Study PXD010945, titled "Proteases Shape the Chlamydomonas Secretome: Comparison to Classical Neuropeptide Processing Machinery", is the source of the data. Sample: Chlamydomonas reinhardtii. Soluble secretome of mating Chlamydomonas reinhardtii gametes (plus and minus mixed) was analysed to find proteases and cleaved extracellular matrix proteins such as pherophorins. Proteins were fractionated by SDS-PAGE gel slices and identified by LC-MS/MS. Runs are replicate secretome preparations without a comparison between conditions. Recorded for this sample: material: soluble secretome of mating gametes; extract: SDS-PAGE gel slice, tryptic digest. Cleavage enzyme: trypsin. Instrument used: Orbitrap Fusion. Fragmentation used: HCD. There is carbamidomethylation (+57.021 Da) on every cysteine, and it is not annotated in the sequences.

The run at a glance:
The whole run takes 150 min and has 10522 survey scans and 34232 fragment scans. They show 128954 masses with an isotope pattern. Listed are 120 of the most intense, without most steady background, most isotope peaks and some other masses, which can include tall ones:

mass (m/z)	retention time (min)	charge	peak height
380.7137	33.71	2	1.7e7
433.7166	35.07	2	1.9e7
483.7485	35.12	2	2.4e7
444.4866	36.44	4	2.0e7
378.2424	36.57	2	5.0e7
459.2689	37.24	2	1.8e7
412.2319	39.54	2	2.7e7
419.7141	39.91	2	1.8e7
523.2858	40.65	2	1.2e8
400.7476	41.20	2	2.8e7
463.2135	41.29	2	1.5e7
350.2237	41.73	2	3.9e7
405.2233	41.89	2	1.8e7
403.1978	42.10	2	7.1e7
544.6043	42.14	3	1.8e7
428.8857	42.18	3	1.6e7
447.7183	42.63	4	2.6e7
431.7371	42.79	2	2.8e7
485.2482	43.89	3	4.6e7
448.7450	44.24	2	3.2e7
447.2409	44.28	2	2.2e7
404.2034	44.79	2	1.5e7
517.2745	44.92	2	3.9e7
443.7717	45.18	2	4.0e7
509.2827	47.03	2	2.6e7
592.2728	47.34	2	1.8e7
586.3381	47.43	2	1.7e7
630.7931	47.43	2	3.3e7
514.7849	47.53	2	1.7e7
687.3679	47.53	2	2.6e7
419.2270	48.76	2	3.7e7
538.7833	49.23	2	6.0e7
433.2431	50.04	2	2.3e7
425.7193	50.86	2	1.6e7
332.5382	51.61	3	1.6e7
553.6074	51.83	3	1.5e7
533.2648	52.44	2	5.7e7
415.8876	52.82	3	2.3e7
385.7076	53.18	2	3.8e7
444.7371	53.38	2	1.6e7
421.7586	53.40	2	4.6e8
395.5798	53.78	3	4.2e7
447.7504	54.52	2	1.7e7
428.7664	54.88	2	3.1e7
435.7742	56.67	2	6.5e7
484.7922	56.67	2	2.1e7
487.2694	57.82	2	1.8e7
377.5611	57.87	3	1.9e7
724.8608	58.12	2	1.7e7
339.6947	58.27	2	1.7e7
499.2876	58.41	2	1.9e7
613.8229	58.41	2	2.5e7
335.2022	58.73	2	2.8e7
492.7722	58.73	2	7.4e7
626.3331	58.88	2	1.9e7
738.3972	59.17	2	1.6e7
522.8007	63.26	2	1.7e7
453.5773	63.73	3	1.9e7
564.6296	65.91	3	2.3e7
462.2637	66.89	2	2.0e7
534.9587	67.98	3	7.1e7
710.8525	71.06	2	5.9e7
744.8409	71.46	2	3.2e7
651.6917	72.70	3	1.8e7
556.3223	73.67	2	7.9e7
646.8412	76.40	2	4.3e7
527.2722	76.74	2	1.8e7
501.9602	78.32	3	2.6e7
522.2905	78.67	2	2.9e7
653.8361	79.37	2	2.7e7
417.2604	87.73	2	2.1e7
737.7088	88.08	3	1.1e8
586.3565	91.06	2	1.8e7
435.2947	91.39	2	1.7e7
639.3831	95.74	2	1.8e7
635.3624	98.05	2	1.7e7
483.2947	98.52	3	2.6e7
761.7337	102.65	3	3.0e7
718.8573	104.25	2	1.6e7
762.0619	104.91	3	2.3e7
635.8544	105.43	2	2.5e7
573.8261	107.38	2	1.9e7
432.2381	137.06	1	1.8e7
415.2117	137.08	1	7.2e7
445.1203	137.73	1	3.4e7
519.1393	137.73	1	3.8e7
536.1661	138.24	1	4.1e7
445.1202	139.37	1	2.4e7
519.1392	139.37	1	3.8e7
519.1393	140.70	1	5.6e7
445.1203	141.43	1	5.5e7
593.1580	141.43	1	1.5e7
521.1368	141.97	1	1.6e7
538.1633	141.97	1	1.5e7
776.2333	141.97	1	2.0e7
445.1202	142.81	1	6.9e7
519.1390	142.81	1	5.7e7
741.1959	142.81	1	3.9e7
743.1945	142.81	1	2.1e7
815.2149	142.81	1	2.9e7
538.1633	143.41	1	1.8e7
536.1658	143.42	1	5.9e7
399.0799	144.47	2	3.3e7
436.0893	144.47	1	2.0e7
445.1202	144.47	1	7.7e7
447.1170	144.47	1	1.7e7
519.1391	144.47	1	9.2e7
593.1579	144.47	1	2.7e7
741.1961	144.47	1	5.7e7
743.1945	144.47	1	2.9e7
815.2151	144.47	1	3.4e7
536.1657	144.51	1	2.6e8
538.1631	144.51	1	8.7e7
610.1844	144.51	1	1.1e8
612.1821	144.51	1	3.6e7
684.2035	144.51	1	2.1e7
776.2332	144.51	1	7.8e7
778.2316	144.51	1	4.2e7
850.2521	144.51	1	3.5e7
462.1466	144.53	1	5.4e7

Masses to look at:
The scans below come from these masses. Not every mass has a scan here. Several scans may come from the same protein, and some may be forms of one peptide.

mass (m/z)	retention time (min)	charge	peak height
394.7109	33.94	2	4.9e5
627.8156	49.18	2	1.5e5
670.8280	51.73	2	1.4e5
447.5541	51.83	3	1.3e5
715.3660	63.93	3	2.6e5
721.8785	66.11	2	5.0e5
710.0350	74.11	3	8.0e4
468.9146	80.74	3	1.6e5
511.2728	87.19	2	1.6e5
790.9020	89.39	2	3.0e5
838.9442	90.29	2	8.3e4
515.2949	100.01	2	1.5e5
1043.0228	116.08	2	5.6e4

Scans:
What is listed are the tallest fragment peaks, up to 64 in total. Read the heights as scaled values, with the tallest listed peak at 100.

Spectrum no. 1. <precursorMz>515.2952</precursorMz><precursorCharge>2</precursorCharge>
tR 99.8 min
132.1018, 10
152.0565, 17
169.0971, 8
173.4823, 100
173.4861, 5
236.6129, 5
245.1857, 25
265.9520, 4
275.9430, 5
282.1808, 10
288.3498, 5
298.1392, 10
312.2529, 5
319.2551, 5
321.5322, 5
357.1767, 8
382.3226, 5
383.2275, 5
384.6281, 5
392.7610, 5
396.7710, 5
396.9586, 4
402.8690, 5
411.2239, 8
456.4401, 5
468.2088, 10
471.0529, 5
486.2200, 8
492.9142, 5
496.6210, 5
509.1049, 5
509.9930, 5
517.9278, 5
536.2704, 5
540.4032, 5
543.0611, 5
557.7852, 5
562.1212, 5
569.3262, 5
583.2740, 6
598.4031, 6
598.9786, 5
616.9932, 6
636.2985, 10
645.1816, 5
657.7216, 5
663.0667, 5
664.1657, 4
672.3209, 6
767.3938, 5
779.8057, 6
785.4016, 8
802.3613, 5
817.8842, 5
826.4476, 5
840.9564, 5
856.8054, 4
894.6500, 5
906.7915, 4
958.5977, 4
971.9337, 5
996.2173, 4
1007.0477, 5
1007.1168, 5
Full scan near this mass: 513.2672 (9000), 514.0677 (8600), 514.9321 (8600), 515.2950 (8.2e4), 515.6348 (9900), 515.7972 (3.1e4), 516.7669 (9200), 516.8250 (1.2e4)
Interpreted peaks: 132.1018: y1, 245.1857: y2, 672.3209: b7, 785.4016: b8, 298.1392: b3-H2O, 486.2200: b5-H2O, 583.2740: b6-H2O, 767.3938: b8-H2O
Top candidate: ESVSTPAIIL
Assignment confidence: probable
Other possibilities: none in contention

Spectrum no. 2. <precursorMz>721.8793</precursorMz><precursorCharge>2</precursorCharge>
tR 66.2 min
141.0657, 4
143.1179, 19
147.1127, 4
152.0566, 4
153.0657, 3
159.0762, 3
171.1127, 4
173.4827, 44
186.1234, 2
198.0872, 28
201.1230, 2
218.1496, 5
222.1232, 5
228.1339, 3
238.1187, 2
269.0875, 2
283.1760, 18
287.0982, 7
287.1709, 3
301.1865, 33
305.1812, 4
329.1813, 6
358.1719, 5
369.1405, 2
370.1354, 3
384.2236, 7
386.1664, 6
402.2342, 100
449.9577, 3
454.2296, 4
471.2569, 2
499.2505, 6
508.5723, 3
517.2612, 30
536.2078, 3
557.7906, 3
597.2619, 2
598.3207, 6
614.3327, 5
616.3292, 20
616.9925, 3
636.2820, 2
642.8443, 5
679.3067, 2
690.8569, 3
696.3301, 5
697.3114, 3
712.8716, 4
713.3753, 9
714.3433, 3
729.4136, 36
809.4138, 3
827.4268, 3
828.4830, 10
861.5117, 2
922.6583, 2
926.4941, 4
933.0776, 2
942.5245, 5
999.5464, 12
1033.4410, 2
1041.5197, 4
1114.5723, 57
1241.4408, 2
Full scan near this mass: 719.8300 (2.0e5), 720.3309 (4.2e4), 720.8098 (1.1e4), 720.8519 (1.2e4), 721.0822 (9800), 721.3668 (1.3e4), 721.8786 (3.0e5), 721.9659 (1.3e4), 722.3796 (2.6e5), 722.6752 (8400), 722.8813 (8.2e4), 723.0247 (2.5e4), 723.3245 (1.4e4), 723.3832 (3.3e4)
Interpreted peaks: 147.1127: y1, 218.1496: y2, 305.1812: y3, 402.2342: y4, 517.2612: y5, 616.3292: y6, 729.4136: y7, 828.4830: y8, 942.5245: y9, 999.5464: y10, 1114.5723: y11, 557.7906: y11++, 614.3327: y12++, 642.8443: y13++, 159.0762: b2, 329.1813: b4, 714.3433: b8, 827.4268: b9, 926.4941: b10, 1041.5197: b11, 201.1230: y2-NH3, 287.1709: y3-H2O, 384.2236: y4-H2O, 499.2505: y5-H2O, 598.3207: y6-H2O, 141.0657: b2-H2O, 198.0872: b3-H2O, 597.2619: b7-H2O, 696.3301: b8-H2O, 697.3114: b8-NH3, 809.4138: b9-H2O, 301.1865: a4, 712.8716: p-H2O++, 143.1179: internal-GI-CO, 171.1127: internal-GI, 287.0982: internal-N[Deamidated]GN, 386.1664: internal-N[Deamidated]GNV
Top candidate: GTGIN[Deamidated]GNVLVDPSAK
Assignment confidence: secure
Other possibilities: none in contention

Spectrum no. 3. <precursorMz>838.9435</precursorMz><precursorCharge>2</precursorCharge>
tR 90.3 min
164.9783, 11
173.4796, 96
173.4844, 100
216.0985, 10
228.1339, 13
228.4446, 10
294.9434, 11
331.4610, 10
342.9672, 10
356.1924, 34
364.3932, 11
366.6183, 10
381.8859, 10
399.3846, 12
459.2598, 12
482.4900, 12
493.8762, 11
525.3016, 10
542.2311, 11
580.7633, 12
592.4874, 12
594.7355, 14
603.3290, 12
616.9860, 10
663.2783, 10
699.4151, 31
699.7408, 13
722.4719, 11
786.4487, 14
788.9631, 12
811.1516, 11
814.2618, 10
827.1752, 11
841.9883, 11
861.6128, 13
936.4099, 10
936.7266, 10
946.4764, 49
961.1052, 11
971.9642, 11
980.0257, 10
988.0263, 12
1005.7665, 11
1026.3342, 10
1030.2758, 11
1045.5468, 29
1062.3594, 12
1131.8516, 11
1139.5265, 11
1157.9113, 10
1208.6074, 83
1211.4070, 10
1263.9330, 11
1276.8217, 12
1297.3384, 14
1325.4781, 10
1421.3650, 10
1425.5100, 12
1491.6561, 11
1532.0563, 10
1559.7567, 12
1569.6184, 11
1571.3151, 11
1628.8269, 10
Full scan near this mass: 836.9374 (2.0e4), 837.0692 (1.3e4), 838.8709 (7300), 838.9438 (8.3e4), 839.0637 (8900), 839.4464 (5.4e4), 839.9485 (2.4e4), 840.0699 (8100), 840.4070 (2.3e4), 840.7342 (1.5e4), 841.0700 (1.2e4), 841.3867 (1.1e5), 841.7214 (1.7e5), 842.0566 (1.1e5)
Interpreted peaks: 699.4151: y6, 786.4487: y7, 946.4764: y8, 1045.5468: y9, 1208.6074: y10, 228.1339: b2, 356.1924: b4, 525.3016: internal-PSILN
Top candidate: INAGIYVCSPSILNR
Assignment confidence: secure
Other possibilities: none in contention

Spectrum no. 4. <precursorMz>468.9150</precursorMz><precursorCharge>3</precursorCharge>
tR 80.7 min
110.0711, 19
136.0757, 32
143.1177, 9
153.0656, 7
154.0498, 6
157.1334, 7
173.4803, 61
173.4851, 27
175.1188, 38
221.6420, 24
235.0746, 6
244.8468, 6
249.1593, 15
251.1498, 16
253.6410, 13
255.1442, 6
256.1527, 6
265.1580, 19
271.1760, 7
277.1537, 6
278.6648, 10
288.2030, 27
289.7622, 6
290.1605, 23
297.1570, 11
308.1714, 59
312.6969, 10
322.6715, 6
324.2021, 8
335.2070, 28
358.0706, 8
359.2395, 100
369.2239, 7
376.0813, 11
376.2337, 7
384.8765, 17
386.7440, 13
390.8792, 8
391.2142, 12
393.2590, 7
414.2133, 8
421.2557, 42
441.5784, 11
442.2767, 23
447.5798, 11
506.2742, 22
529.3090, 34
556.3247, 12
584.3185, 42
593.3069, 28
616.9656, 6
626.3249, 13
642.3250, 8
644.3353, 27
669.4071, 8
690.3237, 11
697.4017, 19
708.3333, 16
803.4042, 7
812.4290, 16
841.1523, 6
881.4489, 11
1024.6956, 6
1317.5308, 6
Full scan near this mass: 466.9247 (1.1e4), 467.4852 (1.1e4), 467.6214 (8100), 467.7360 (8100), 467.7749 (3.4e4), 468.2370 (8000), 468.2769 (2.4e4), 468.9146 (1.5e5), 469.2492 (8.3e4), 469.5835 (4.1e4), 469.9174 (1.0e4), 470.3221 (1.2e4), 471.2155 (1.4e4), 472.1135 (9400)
Interpreted peaks: 175.1188: y1, 288.2030: y2, 359.2395: y3, 506.2742: y4, 253.6410: y4++, 593.3069: y5, 297.1570: y5++, 708.3333: y6, 308.1714: b3, 421.2557: b4, 584.3185: b5, 697.4017: b6, 812.4290: b7, 271.1760: y2-NH3, 442.2767: y4-CH4SO, 221.6420: y4-CH4SO++, 529.3090: y5-CH4SO, 265.1580: y5-CH4SO++, 644.3353: y6-CH4SO, 690.3237: y6-H2O, 803.4042: y7-H2O, 290.1605: b3-H2O, 881.4489: b8-H2O, 143.1177: a2, 393.2590: a4, 556.3247: a5, 669.4071: a6, 447.5798: p-CH4SO+++, 235.0746: internal-SM[Oxidation], 249.1593: internal-LY-CO, 251.1498: internal-LH, 277.1537: internal-LY, 414.2133: internal-HLY, 110.0711: immonium H, 136.0757: immonium Y
Top candidate: GLHLYLDSM[Oxidation]AIR
Assignment confidence: secure
Other possibilities: none in contention

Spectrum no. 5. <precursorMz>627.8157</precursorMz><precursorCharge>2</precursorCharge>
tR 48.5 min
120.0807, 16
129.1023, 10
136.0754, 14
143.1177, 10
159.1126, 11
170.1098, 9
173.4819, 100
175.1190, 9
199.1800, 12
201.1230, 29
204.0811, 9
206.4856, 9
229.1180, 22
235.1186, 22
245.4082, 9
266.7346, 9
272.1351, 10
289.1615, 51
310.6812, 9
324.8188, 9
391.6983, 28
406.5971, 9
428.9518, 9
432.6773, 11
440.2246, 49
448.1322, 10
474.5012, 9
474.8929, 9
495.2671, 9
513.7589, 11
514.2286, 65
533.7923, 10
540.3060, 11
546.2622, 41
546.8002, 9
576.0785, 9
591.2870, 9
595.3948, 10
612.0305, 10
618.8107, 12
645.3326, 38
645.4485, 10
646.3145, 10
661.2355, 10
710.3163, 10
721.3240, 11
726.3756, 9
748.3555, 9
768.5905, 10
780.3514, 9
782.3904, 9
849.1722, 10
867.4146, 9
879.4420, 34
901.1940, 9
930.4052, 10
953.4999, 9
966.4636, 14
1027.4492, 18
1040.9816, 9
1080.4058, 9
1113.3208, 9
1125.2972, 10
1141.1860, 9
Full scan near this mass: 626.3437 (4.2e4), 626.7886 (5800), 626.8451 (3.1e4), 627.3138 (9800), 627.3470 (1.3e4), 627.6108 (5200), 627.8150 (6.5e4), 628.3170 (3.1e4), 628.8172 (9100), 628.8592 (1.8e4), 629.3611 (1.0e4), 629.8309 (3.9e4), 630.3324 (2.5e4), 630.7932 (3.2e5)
Interpreted peaks: 175.1190: y1, 289.1615: y2, 546.2622: y5, 645.3326: y6, 782.3904: y7, 391.6983: y7++, 879.4420: y8, 440.2246: y8++, 513.7589: y9++, 229.1180: b2, 966.4636: b9, 272.1351: y2-NH3, 201.1230: a2, 618.8107: p-H2O++, 591.2870: internal-PHVAAD, 120.0807: immonium F
Top candidate: EVFPHVAADNR
Assignment confidence: secure
Other possibilities: none in contention

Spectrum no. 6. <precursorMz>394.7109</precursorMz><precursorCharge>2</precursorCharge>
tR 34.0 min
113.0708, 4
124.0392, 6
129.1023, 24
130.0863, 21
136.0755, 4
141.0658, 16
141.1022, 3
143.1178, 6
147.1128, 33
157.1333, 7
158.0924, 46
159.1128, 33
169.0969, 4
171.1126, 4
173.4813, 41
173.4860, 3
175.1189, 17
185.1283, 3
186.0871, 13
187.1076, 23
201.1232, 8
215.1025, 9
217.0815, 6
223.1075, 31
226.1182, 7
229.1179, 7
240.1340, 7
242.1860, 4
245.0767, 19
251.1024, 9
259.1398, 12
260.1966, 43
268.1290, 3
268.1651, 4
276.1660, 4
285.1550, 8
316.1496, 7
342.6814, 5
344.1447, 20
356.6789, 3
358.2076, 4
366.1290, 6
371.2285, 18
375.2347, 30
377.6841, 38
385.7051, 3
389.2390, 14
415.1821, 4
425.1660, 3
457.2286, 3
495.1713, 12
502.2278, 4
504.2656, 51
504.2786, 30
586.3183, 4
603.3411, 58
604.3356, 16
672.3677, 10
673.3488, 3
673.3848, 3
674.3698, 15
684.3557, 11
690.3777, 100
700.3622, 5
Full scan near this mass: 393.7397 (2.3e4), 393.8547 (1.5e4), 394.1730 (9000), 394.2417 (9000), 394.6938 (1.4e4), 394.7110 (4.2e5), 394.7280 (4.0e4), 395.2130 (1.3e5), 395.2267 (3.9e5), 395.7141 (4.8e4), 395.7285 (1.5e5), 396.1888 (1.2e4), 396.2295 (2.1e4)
Interpreted peaks: 147.1128: y1, 260.1966: y2, 389.2390: y3, 504.2656: y4, 674.3698: y6, 186.0871: b2, 285.1550: b3, 129.1023: y1-H2O, 130.0863: y1-NH3, 242.1860: y2-H2O, 371.2285: y3-H2O, 268.1290: b3-NH3, 158.0924: a2, 385.7051: p-H2O++, 344.1447: internal-VDE, 415.1821: internal-AVDE, 457.2286: internal-VDEL
Top candidate: NAVDELK
Assignment confidence: secure
Other possibilities: none in contention
Likely co-fragmented peptide: VSVEVTR/2 at m/z 395.23, with 175.1189: y1, 187.1076: b2, 276.1660: y2, 375.2347: y3, 504.2786: y4, 603.3411: y5, 690.3777: y6

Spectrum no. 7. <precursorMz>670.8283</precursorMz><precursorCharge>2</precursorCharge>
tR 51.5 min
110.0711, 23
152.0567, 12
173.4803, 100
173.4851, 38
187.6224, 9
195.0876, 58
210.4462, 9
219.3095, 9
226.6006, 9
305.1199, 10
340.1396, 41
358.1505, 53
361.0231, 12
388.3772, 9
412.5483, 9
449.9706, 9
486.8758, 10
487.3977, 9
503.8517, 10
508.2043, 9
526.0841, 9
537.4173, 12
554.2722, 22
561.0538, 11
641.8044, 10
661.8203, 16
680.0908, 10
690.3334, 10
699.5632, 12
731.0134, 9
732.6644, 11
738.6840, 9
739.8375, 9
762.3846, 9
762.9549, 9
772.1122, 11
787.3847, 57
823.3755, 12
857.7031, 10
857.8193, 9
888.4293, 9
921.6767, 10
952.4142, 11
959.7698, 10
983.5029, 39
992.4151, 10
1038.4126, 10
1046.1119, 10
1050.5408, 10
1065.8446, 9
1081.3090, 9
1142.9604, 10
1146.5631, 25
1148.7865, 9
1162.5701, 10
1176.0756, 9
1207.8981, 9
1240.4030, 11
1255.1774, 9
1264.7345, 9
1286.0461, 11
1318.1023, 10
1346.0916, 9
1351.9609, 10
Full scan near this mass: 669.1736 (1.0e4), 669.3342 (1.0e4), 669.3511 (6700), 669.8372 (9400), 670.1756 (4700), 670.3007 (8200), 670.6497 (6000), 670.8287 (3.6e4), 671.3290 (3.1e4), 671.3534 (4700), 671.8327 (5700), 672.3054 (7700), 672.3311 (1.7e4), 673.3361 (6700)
Interpreted peaks: 690.3334: y6, 787.3847: y7, 983.5029: y9, 1146.5631: y10, 195.0876: b2, 358.1505: b3, 554.2722: b5, 823.3755: b8, 952.4142: b9, 340.1396: b3-H2O, 661.8203: p-H2O++, 110.0711: immonium H
Top candidate: HGYPVPGDEELK
Assignment confidence: secure
Other possibilities: none in contention

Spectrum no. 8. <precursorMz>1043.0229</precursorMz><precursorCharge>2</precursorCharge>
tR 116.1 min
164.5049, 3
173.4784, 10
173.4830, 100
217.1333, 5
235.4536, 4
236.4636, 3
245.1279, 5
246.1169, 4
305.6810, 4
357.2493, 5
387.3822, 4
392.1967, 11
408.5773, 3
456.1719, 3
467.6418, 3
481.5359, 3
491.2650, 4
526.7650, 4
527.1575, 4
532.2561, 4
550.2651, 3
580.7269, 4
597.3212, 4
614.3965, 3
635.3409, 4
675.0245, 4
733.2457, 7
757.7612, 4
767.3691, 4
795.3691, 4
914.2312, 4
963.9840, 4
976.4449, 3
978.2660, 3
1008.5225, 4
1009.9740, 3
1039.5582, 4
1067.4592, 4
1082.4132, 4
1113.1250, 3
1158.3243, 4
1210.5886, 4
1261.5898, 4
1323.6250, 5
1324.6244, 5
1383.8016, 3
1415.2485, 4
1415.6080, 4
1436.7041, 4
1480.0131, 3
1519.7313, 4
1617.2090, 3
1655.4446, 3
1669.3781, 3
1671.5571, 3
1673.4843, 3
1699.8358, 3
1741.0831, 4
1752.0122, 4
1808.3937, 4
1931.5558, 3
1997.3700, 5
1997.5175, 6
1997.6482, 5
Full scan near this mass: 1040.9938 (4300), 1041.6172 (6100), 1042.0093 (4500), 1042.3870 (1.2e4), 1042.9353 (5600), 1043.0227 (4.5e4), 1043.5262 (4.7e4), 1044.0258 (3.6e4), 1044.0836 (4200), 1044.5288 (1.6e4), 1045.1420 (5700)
Interpreted peaks: 357.2493: y3, 635.3409: y5, 795.3691: y6, 1323.6250: y11, 1436.7041: y12, 963.9840: y16++, 550.2651: b5, 532.2561: b5-H2O, 1324.6244: y11 isotope
Top candidate: GTPFFVLNSDVICDYPLK
Assignment confidence: probable
Other possibilities: none in contention

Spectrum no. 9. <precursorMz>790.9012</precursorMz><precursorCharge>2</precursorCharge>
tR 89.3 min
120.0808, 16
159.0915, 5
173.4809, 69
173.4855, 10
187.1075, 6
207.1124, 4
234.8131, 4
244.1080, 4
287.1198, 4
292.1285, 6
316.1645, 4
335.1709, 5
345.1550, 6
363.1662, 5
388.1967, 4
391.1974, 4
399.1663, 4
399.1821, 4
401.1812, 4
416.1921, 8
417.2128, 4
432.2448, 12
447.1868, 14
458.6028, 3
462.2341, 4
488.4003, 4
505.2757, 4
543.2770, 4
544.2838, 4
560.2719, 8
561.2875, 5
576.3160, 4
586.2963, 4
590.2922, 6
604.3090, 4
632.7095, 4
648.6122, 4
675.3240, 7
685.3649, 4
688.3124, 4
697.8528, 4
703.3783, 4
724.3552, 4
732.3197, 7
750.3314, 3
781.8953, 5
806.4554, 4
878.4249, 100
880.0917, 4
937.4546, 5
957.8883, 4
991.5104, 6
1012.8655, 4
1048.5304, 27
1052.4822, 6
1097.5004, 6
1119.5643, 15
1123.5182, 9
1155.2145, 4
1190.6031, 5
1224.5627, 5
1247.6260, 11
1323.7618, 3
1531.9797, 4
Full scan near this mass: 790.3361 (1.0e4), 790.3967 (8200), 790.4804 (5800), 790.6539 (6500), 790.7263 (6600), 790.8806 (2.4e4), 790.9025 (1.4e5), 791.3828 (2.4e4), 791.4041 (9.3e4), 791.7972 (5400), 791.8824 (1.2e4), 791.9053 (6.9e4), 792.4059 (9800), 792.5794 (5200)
Interpreted peaks: 432.2448: y4, 561.2875: y5, 724.3552: y6, 878.4249: y8, 991.5104: y9, 1048.5304: y10, 1119.5643: y11, 1190.6031: y12, 1247.6260: y13, 697.8528: y14++, 187.1075: b2, 391.1974: b4, 462.2341: b5, 590.2922: b7, 703.3783: b8, 543.2770: y5-H2O, 316.1645: b3-H2O, 685.3649: b8-H2O, 781.8953: p-H2O++, 292.1285: internal-SFG, 363.1662: internal-SFGA, 447.1868: internal-PGYE, 560.2719: internal-PGYEI, 120.0808: immonium F
Top candidate: VSFGAAGIPGYEIGDK
Assignment confidence: secure
Other possibilities: none in contention

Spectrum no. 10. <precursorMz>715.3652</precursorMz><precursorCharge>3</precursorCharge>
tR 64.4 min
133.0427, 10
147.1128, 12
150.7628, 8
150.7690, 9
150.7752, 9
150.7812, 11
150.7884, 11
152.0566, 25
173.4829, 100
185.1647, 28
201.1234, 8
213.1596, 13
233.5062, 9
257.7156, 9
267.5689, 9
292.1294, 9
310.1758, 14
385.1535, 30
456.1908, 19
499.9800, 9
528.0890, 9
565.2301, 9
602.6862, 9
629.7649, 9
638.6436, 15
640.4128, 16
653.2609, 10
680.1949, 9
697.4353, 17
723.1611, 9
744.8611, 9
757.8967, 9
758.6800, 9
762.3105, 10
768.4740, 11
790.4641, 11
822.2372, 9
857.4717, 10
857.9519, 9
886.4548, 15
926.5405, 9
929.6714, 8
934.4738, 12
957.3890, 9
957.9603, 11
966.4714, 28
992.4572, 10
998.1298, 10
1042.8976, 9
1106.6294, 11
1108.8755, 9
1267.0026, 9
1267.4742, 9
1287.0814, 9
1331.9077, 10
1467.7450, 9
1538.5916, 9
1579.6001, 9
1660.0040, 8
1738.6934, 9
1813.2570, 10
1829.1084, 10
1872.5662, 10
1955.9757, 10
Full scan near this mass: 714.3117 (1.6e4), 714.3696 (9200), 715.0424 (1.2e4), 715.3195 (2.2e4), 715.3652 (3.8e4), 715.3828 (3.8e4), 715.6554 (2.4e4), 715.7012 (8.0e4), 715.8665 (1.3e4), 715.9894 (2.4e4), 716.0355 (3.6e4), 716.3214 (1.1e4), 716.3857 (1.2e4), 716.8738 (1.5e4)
Interpreted peaks: 640.4128: y6, 697.4353: y7, 768.4740: y8, 926.5405: y10, 886.4548: y17++, 966.4714: y18++, 213.1596: b2, 1106.6294: y12-CH4SO, 934.4738: y18-CH4SO++, 957.9603: y18-NH3++, 185.1647: a2, 133.0427: immonium C(cam)
Top candidate: IVCSQEKEPM[Oxidation]GTAGPLALAR
Assignment confidence: probable
Other possibilities: none in contention

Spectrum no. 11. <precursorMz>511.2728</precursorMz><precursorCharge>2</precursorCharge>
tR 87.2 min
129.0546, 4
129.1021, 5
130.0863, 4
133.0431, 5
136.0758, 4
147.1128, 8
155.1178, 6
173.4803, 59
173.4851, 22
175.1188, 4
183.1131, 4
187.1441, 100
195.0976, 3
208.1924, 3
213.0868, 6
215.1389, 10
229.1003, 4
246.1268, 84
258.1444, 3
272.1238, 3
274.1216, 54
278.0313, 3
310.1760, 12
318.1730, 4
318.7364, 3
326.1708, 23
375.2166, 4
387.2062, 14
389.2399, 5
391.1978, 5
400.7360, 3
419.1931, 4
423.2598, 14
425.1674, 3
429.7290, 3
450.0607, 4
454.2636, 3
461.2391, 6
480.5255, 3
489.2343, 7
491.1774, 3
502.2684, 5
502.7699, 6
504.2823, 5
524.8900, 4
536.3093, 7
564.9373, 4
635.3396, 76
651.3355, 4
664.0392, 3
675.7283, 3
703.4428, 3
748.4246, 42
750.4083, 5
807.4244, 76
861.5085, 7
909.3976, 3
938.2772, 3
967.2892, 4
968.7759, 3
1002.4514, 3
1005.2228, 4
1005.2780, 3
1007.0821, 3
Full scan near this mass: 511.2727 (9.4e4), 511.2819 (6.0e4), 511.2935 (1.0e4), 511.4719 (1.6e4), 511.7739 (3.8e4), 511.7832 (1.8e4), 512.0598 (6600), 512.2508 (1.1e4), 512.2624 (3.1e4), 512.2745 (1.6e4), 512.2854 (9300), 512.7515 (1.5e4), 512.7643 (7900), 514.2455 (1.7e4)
Interpreted peaks: 147.1128: y1, 310.1760: y2, 423.2598: y3, 635.3396: y5, 318.1730: y5++, 748.4246: y6, 861.5085: y7, 274.1216: b2, 387.2062: b3, 129.1021: y1-H2O, 130.0863: y1-NH3, 133.0431: a1, 246.1268: a2, 502.2684: p-H2O++, 213.0868: internal-PD, 326.1708: internal-IPD, 489.2343: internal-PDLY, 136.0758: immonium Y, 502.7699: p-H2O++ isotope
Top candidate: CLIPDLYK
Assignment confidence: secure
Other possibilities: none in contention
Likely co-fragmented peptide: TIGVDFLEK/2 at m/z 511.28, with 215.1389: b2, 389.2399: y3, 536.3093: y4, 651.3355: y5, 750.4083: y6, 807.4244: y7

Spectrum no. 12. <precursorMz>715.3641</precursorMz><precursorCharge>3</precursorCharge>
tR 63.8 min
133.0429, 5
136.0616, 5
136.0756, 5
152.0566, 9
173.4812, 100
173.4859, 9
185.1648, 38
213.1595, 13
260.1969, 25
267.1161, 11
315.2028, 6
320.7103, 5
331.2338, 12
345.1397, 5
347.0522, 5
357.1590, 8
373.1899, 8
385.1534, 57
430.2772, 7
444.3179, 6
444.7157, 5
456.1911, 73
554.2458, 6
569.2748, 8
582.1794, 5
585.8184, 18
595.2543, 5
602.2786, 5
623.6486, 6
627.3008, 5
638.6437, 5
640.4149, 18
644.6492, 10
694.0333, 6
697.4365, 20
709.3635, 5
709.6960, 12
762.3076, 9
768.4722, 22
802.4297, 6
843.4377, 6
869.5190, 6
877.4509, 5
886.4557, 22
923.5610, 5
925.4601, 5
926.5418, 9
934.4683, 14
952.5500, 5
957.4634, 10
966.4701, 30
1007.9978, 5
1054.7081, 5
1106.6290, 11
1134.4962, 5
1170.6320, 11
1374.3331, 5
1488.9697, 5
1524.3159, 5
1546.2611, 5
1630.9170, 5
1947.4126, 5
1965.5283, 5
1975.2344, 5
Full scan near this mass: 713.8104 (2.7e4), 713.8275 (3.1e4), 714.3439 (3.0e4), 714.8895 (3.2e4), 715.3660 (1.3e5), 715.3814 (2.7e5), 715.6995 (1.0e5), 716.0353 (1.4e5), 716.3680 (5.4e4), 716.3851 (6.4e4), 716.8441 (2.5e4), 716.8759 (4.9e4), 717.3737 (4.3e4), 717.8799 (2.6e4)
The same precursor as scan 10. The peaks in common include that scan's b2, y6, y7, y8, y10, y17++ and y18++.
Interpreted peaks: 430.2772: y4, 640.4149: y6, 320.7103: y6++, 697.4365: y7, 768.4722: y8, 869.5190: y9, 926.5418: y10, 1170.6320: y12, 585.8184: y12++, 886.4557: y17++, 966.4701: y18++, 644.6492: y18+++, 213.1595: b2, 373.1899: b3, 1106.6290: y12-CH4SO, 877.4509: y17-H2O++, 934.4683: y18-CH4SO++, 957.4634: y18-H2O++, 185.1648: a2, 694.0333: p-CH4SO+++, 709.3635: p-H2O+++, 709.6960: p-NH3+++, 345.1397: internal-SQE, 133.0429: immonium C(cam)
Top candidate: IVCSQEKEPM[Oxidation]GTAGPLALAR
Assignment confidence: probable
Other possibilities: none in contention

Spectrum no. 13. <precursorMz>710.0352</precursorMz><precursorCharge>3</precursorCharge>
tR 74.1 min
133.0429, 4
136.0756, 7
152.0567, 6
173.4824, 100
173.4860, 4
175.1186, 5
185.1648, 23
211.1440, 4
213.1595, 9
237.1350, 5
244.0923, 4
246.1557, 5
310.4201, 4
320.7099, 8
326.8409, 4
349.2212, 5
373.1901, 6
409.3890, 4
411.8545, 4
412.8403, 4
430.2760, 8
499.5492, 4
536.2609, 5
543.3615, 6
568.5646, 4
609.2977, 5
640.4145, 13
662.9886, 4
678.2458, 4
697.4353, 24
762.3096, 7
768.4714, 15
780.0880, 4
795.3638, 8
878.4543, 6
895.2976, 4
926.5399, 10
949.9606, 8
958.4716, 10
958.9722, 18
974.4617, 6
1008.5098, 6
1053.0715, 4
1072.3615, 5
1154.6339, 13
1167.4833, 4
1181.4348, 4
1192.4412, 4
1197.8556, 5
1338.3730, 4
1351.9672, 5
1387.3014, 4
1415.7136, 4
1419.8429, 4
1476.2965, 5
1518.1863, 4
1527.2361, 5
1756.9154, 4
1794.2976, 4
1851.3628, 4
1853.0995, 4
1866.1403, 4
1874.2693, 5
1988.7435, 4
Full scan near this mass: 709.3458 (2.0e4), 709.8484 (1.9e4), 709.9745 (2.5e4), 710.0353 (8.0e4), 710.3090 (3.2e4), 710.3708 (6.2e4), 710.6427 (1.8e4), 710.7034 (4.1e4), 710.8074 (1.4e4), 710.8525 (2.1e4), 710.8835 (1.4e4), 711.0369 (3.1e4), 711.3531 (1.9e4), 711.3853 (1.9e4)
Relative to scan 12, the neutral mass is about 15.99 Da lighter. Recurring here: scan 12's b2, b3, y4, y6, y6++, y7, y8 and y10. Moved by the same mass, divided by the ion's charge: that scan's y12 to 1154.6339, y17++ to 878.4543, y18++ to 958.4716.
Interpreted peaks: 175.1186: y1, 246.1557: y2, 430.2760: y4, 543.3615: y5, 640.4145: y6, 320.7099: y6++, 697.4353: y7, 349.2212: y7++, 768.4714: y8, 926.5399: y10, 1154.6339: y12, 878.4543: y17++, 958.4716: y18++, 213.1595: b2, 373.1901: b3, 974.4617: b8, 536.2609: b9++, 949.9606: y18-NH3++, 185.1648: a2, 133.0429: immonium C(cam), 958.9722: y18++ isotope
Top candidate: IVCSQEKEPMGTAGPLALAR
Assignment confidence: secure
Other possibilities: none in contention

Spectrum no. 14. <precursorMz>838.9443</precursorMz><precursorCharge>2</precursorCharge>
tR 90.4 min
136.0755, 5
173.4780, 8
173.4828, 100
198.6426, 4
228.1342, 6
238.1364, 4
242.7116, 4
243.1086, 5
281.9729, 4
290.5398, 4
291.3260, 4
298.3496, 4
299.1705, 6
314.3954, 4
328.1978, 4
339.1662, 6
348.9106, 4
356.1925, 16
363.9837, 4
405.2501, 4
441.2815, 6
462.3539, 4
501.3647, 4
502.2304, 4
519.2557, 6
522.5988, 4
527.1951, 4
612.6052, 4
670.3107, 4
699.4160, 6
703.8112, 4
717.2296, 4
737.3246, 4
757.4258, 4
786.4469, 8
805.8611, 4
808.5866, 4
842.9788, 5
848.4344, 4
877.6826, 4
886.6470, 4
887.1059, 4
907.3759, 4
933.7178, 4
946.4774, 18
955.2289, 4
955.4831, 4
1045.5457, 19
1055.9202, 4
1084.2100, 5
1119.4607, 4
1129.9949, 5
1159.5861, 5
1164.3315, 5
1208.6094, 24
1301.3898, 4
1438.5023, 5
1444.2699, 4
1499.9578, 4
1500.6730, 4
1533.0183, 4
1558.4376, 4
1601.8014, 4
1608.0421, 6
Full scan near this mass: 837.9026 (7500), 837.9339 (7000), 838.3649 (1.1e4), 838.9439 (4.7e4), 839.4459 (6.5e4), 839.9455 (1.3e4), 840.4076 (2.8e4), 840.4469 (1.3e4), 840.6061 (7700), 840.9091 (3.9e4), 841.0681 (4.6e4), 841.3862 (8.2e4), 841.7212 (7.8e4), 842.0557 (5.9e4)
The same precursor as scan 3 and at about the same time. Recurring here: that scan's b2, b4, y6, y7, y8, y9 and y10.
Interpreted peaks: 699.4160: y6, 786.4469: y7, 946.4774: y8, 1045.5457: y9, 1208.6094: y10, 228.1342: b2, 299.1705: b3, 356.1925: b4, 339.1662: b4-NH3, 328.1978: a4, 243.1086: internal-NAG, 136.0755: immonium Y
Top candidate: INAGIYVCSPSILNR
Assignment confidence: secure
Other possibilities: none in contention

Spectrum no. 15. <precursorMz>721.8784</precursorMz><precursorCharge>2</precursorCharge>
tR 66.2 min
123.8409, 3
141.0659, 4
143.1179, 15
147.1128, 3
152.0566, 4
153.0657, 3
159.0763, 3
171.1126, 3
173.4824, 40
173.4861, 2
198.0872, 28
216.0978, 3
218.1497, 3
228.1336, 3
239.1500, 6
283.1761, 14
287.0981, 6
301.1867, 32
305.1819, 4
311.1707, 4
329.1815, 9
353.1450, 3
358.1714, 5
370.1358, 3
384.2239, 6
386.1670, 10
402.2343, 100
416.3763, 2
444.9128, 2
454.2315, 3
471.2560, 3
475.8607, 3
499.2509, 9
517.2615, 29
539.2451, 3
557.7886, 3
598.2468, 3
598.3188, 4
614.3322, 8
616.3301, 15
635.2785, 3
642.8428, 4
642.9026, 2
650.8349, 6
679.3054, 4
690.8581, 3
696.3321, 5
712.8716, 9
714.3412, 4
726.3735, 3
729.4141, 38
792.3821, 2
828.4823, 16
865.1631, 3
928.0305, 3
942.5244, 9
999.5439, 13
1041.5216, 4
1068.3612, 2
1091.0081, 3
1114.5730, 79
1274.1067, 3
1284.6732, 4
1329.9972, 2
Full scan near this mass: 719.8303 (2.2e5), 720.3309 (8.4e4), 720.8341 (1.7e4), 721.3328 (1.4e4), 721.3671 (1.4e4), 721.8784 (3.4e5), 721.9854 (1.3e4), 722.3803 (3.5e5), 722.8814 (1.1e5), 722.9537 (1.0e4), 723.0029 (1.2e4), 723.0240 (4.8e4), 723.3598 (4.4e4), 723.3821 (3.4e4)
The same precursor as scan 2 and at about the same time. The peaks in common include scan 2's y7, y8, y9, y10, y11, y11++, y12++ and y13++.
Interpreted peaks: 147.1128: y1, 218.1497: y2, 305.1819: y3, 402.2343: y4, 517.2615: y5, 616.3301: y6, 729.4141: y7, 828.4823: y8, 942.5244: y9, 999.5439: y10, 1114.5730: y11, 557.7886: y11++, 614.3322: y12++, 1284.6732: y13, 642.8428: y13++, 159.0763: b2, 216.0978: b3, 329.1815: b4, 714.3412: b8, 1041.5216: b11, 384.2239: y4-H2O, 499.2509: y5-H2O, 598.3188: y6-H2O, 141.0659: b2-H2O, 198.0872: b3-H2O, 311.1707: b4-H2O, 598.2468: b7-NH3, 696.3321: b8-H2O, 301.1867: a4, 712.8716: p-H2O++, 143.1179: internal-GI-CO, 171.1126: internal-GI, 287.0981: internal-N[Deamidated]GN, 386.1670: internal-N[Deamidated]GNV
Top candidate: GTGIN[Deamidated]GNVLVDPSAK
Assignment confidence: secure
Other possibilities: none in contention

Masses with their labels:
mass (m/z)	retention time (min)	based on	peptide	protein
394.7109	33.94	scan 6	NAVDELK	Dienelactone hydrolase domain-containing protein (A0A2K3DQG5)
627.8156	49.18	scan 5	EVFPHVAADNR	mannose-1-phosphate guanylyltransferase (A8J3F9)
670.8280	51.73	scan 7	HGYPVPGDEELK	Dienelactone hydrolase domain-containing protein (A0A2K3DQG5)
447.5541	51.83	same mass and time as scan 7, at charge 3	HGYPVPGDEELK	Dienelactone hydrolase domain-containing protein (A0A2K3DQG5)
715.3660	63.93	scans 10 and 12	IVCSQEKEPM[Oxidation]GTAGPLALAR	mannose-1-phosphate guanylyltransferase (A8J3F9)
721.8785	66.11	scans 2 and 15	GTGIN[Deamidated]GNVLVDPSAK	mannose-1-phosphate guanylyltransferase (A8J3F9)
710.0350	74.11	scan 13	IVCSQEKEPMGTAGPLALAR	mannose-1-phosphate guanylyltransferase (A8J3F9)
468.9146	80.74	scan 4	GLHLYLDSM[Oxidation]AIR	mannose-1-phosphate guanylyltransferase (A8J3F9)
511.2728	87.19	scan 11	CLIPDLYK	Dienelactone hydrolase domain-containing protein (A0A2K3DQG5)
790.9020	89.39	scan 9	VSFGAAGIPGYEIGDK	Dienelactone hydrolase domain-containing protein (A0A2K3DQG5)
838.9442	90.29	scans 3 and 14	INAGIYVCSPSILNR	mannose-1-phosphate guanylyltransferase (A8J3F9)
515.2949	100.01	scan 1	ESVSTPAIIL	mannose-1-phosphate guanylyltransferase (A8J3F9)
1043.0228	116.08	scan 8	GTPFFVLNSDVICDYPLK	mannose-1-phosphate guanylyltransferase (A8J3F9)

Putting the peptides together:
- Scans 1, 2, 3, 4, 5, 8, 10, 12, 13, 14 and 15: 7 peptides of mannose-1-phosphate guanylyltransferase (CHLRE_16g672800v5, A8J3F9). These scans cover residues 75-94, 102-119, 171-185, 196-206, 228-239, 247-261 and 351-360 of its 360 residues.
- Scans 6, 7, 9 and 11: 4 peptides of Dienelactone hydrolase domain-containing protein (CHLRE_06g294000v5, A0A2K3DQG5). These scans cover residues 6-21, 53-60, 81-87 and 206-217 of its 232 residues.